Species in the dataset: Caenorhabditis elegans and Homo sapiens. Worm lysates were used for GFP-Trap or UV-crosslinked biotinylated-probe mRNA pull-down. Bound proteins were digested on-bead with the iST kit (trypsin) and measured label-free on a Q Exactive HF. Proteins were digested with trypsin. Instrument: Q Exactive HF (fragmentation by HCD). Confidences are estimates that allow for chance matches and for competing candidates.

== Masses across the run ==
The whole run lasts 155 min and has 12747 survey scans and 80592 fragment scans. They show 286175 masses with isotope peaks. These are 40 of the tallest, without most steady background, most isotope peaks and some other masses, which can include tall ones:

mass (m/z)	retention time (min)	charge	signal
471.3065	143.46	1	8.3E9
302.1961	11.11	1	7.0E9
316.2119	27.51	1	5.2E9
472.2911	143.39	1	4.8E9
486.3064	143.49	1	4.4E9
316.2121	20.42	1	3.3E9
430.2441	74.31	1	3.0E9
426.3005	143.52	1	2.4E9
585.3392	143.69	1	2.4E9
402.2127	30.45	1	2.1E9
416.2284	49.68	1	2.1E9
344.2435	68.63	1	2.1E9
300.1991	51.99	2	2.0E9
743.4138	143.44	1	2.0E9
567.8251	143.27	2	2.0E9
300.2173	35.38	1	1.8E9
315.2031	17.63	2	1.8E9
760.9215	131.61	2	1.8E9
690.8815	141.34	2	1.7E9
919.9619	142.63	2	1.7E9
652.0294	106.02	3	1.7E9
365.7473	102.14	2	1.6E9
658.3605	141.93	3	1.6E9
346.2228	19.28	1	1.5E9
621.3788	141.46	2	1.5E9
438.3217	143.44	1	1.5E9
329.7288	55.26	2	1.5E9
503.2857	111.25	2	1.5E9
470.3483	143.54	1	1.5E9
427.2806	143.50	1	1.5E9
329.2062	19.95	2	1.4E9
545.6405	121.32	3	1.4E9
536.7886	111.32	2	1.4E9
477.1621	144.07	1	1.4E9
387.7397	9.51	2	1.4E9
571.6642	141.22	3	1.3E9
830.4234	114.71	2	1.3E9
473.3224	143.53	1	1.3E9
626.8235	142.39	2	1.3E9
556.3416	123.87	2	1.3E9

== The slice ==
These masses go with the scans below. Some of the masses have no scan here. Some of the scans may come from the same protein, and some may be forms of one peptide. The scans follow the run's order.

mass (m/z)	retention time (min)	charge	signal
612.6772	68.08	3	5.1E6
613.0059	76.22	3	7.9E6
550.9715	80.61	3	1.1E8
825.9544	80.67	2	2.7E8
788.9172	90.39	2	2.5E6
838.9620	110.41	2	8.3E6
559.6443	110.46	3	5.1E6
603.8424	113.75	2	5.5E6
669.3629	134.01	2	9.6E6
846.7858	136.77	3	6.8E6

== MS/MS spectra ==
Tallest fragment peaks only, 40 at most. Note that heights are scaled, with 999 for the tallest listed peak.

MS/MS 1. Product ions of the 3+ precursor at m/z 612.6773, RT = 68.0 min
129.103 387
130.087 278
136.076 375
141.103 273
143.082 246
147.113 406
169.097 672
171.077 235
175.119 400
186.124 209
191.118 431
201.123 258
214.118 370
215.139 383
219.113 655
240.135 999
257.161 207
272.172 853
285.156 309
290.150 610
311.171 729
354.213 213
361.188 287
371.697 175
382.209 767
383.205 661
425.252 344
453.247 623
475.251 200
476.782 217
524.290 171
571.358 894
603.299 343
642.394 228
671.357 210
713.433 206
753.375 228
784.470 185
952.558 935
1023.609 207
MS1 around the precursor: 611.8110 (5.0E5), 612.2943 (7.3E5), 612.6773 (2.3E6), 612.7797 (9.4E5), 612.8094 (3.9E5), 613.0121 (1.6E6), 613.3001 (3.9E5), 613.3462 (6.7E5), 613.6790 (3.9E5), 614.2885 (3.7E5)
Explained peaks:
129.103: y1-H2O
130.087: y1-NH3
147.113: y1
191.118: a2
214.118: AAA internal
219.113: b2
240.135: AAP internal
285.156: AAAA internal
290.150: b3
311.171: AAAP internal
361.188: b4
382.209: PAAAA internal
425.252: PAAK[Carbamidomethyl] internal
453.247: PAAAAA internal
476.782: y10²⁺
571.358: y5
642.394: y6
671.357: b8
713.433: y7
784.470: y8
952.558: y10
Rank 1: FAAAAPAAAAAPAAAAPAAK[Carbamidomethyl]K
P(correct): 0.70
Lower-ranked matches: something else, 0.30
From: Large ribosomal subunit protein uL10 (rplp-0, Q93572), if the peptide is right

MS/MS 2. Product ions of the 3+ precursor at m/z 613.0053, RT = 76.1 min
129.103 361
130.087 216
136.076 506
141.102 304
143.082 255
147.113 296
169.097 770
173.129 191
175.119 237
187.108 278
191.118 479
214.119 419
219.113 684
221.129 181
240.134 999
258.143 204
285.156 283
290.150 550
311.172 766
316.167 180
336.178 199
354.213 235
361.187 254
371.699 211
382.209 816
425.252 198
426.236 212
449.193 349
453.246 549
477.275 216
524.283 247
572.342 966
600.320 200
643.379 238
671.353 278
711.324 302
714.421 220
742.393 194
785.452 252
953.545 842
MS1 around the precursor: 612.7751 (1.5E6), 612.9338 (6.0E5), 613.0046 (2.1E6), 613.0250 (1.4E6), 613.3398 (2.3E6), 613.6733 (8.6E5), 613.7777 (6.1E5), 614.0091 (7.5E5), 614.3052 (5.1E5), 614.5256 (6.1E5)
Explained peaks:
129.103: y1-H2O
130.087: y1-NH3
147.113: y1
191.118: a2
214.119: AAA internal
219.113: b2
240.134: AAP internal
285.156: AAAA internal
290.150: b3
311.172: AAAP internal
361.187: b4
382.209: PAAAA internal
426.236: PAAK[Carboxymethyl] internal
453.246: PAAAAA internal
477.275: y10²⁺
572.342: y5
600.320: b7
643.379: y6
671.353: b8
714.421: y7
742.393: b9
785.452: y8
953.545: y10
Rank 1: FAAAAPAAAAAPAAAAPAAK[Carboxymethyl]K
P(correct): 0.70
Lower-ranked matches: something else, 0.30
From: Large ribosomal subunit protein uL10 (rplp-0, Q93572), if the peptide is right

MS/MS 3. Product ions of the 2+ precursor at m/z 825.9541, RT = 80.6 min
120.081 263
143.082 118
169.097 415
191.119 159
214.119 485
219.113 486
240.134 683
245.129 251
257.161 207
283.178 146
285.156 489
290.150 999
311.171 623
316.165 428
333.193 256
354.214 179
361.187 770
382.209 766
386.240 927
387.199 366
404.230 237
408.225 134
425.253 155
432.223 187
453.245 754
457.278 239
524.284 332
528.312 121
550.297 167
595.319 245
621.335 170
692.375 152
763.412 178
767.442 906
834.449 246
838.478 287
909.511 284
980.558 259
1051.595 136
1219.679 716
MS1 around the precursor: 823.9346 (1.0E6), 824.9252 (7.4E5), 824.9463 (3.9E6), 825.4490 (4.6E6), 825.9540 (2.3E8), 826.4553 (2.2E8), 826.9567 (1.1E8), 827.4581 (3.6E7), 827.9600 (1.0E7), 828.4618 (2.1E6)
Explained peaks:
120.081: immonium F
143.082: AA internal
169.097: AP internal
191.119: a2
214.119: AAA internal
219.113: b2
240.134: AAP internal
285.156: AAAA internal
290.150: b3
311.171: AAAP internal
333.193: a4
361.187: b4
382.209: PAAAA internal
386.240: y4
404.230: a5
432.223: b5
453.245: PAAAAA internal
457.278: y5
528.312: y6
767.442: y9
838.478: y10
909.511: y11
980.558: y12
1051.595: y13
1219.679: y15
Rank 1: FAAAAPAAAAAPAAAAPAAK
P(correct): 0.99
From: Large ribosomal subunit protein uL10 (rplp-0, Q93572)

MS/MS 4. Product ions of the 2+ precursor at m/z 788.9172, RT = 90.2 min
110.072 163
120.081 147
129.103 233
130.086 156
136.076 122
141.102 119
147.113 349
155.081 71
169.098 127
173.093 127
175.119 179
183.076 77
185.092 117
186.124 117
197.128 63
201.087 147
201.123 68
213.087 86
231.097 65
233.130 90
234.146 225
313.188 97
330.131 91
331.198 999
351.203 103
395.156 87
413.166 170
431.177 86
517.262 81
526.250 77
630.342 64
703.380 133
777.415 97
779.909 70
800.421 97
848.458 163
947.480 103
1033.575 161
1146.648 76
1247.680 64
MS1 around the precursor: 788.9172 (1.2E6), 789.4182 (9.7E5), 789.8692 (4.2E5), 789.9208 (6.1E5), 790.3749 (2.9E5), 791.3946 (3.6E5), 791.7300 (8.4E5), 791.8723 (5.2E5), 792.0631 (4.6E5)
Explained peaks:
120.081: immonium F
129.103: y1-H2O
130.086: y1-NH3
147.113: y1
173.093: a2
183.076: b2-H2O
185.092: PS internal
201.087: b2
213.087: DP internal
231.097: ET internal
234.146: y2
313.188: y3-H2O
330.131: b3
331.198: y3
413.166: b4-H2O
431.177: b4
517.262: y5
526.250: b5-H2O
630.342: y6
777.415: y7
779.909: p-H2O²⁺
800.421: b7
848.458: y8
947.480: b8
1033.575: y9
1146.648: y10
1247.680: y11
Rank 1: EAETIK[Carbamidomethyl]AFIADPSK
P(correct): 0.90
From: Large ribosomal subunit protein uL10 (rplp-0, Q93572)

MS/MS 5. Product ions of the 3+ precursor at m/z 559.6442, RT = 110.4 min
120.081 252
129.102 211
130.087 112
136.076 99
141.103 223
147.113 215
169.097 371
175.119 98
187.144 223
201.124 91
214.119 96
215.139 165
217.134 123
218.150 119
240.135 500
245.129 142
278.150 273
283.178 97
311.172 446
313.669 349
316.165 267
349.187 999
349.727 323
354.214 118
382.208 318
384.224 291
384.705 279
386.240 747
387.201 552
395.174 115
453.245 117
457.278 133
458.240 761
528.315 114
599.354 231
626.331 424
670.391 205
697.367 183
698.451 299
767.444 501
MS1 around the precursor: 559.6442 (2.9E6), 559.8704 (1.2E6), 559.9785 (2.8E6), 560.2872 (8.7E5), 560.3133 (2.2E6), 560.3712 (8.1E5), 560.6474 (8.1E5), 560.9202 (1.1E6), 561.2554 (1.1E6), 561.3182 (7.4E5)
Compared with scan 3, this peptide measures about 26.02 Da heavier. The peaks in common include that scan's y4, y5, y6 and y9. Shifted by that mass: that scan's b2 to 245.129, b3 to 316.165, b4 to 387.201, b5 to 458.240.
Explained peaks:
120.081: immonium F
129.102: y1-H2O
130.087: y1-NH3
141.103: AP-CO internal
147.113: y1
169.097: AP internal
201.124: y2-NH3
214.119: AAA internal
217.134: a2
218.150: y2
240.135: AAP internal
245.129: b2
311.172: AAAP internal
316.165: b3
382.208: PAAAA internal
384.224: y9²⁺
386.240: y4
387.201: b4
453.245: PAAAAA internal
457.278: y5
458.240: b5
528.315: y6
599.354: y7
626.331: b7
670.391: y8
697.367: b8
767.444: y9
Rank 1: [Delta:H(2)C(2)]-FAAAAPAAAAAPAAAAPAAK
P(correct): 0.90
From: Large ribosomal subunit protein uL10 (rplp-0, Q93572)

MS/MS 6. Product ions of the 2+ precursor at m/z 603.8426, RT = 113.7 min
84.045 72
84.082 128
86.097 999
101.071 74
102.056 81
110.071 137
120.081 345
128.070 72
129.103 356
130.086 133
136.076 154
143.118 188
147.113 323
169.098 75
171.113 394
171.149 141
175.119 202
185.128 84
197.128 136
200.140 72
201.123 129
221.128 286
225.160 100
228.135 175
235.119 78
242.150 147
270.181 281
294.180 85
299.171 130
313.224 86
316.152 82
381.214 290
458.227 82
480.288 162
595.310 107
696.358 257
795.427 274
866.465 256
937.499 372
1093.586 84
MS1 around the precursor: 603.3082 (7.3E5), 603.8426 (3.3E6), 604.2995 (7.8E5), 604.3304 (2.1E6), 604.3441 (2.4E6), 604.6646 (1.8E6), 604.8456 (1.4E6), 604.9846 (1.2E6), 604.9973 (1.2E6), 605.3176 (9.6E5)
Explained peaks:
84.082: immonium K-NH3
86.097: immonium L/I
120.081: immonium F
129.103: y1-H2O
130.086: y1-NH3
143.118: a2
147.113: y1
171.113: b2
201.123: VT internal
228.135: GVA internal
242.150: VAA internal
270.181: b3
294.180: y2
299.171: GVAA internal
316.152: VTD internal
381.214: y3
595.310: y5
696.358: y6
795.427: y7
866.465: y8
937.499: y9
1093.586: y11
Rank 1: LGVAAVTDVSFK
P(correct): 0.99
From: Large ribosomal subunit protein uL10 (rplp-0, Q93572)

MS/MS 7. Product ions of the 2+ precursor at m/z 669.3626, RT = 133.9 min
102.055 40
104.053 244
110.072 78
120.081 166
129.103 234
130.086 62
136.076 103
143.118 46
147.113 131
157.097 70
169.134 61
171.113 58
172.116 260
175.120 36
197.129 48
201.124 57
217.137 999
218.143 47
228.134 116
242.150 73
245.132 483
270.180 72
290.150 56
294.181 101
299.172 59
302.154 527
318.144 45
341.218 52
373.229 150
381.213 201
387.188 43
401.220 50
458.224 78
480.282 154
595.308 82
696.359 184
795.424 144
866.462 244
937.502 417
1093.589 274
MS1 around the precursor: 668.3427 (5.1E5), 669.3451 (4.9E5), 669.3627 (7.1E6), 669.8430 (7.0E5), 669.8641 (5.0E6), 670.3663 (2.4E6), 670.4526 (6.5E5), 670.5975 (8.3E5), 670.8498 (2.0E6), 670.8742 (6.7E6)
Compared with scan 6, this peptide measures about 131.04 Da heavier. Recurring here: that scan's y2, y3, y5, y6, y7, y8, y9 and y11. Shifted by that mass: that scan's b2 to 302.154 (b3 here), b3 to 401.220 (b4 here).
Explained peaks:
104.053: immonium M
120.081: immonium F
129.103: y1-H2O
130.086: y1-NH3
143.118: LG-CO internal
147.113: y1
157.097: GV internal
171.113: LG internal
201.124: VT internal
217.137: a2
228.134: GVA internal
242.150: VAA internal
245.132: b2
270.180: LGV internal
294.181: y2
299.172: GVAA internal
302.154: b3
341.218: LGVA internal
373.229: a4
381.213: y3
387.188: AVTD internal
401.220: b4
480.282: y4
595.308: y5
696.359: y6
795.424: y7
866.462: y8
937.502: y9
1093.589: y11
Rank 1: MLGVAAVTDVSFK
P(correct): 0.99
From: Large ribosomal subunit protein uL10 (rplp-0, Q93572)

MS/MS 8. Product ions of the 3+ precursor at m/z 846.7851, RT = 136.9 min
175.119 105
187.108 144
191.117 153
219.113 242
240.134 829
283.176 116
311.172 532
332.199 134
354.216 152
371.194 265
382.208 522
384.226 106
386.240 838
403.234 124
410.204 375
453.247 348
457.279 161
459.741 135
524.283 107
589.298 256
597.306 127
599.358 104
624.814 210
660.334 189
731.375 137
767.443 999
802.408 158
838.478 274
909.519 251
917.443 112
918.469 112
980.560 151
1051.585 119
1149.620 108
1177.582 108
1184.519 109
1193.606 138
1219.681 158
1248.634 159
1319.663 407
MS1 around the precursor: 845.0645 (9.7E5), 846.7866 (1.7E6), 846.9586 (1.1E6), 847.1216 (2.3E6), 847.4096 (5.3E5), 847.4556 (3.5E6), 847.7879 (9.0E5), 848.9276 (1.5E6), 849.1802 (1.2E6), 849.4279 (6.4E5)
Relative to scan 3, the neutral mass is about 887.44 Da heavier. The peaks in common include scan 3's y4, y5, y9, y10, y11, y12, y13 and y15. Moved by the same mass: that scan's b3 to 1177.582 (b11 here), b4 to 1248.634 (b12 here), b5 to 1319.663 (b13 here).
Explained peaks:
191.117: a2
219.113: b2
240.134: AAP internal
311.172: AAAP internal
332.199: b3
371.194: PSK[Carboxymethyl] internal
382.208: PAAAA internal
384.226: y9²⁺
386.240: y4
403.234: b4
453.247: PAAAAA internal
457.279: y5
589.298: b11²⁺
597.306: b6-H2O
599.358: y7
624.814: b12²⁺
660.334: b13²⁺
767.443: y9
838.478: y10
909.519: y11
980.560: y12
1051.585: y13
1177.582: b11
1219.681: y15
1248.634: b12
1319.663: b13
Rank 1: AFIADPSK[Carboxymethyl]FAAAAPAAAAAPAAAAPAAK
P(correct): 0.65
Lower-ranked matches: something else, 0.35
From: Large ribosomal subunit protein uL10 (rplp-0, Q93572), if the peptide is right

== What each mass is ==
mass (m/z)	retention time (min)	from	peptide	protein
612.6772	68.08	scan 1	FAAAAPAAAAAPAAAAPAAK[Carbamidomethyl]K (uncertain)	rplp-0, if the peptide is right
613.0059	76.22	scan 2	FAAAAPAAAAAPAAAAPAAK[Carboxymethyl]K (uncertain)	rplp-0, if the peptide is right
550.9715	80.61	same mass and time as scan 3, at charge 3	FAAAAPAAAAAPAAAAPAAK	rplp-0
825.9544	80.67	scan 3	FAAAAPAAAAAPAAAAPAAK	rplp-0
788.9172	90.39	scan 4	EAETIK[Carbamidomethyl]AFIADPSK	rplp-0
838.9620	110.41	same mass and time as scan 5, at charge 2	[Delta:H(2)C(2)]-FAAAAPAAAAAPAAAAPAAK	rplp-0
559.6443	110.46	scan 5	[Delta:H(2)C(2)]-FAAAAPAAAAAPAAAAPAAK	rplp-0
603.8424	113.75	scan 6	LGVAAVTDVSFK	rplp-0
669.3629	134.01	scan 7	MLGVAAVTDVSFK	rplp-0
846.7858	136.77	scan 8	AFIADPSK[Carboxymethyl]FAAAAPAAAAAPAAAAPAAK (uncertain)	rplp-0, if the peptide is right

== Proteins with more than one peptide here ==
- Scans 3, 4, 5, 6 and 7: 4 peptides of Large ribosomal subunit protein uL10 (rplp-0, Q93572). These scans cover residues 248-294 of its 312 residues. Scans 1, 2 and 8 may belong here too.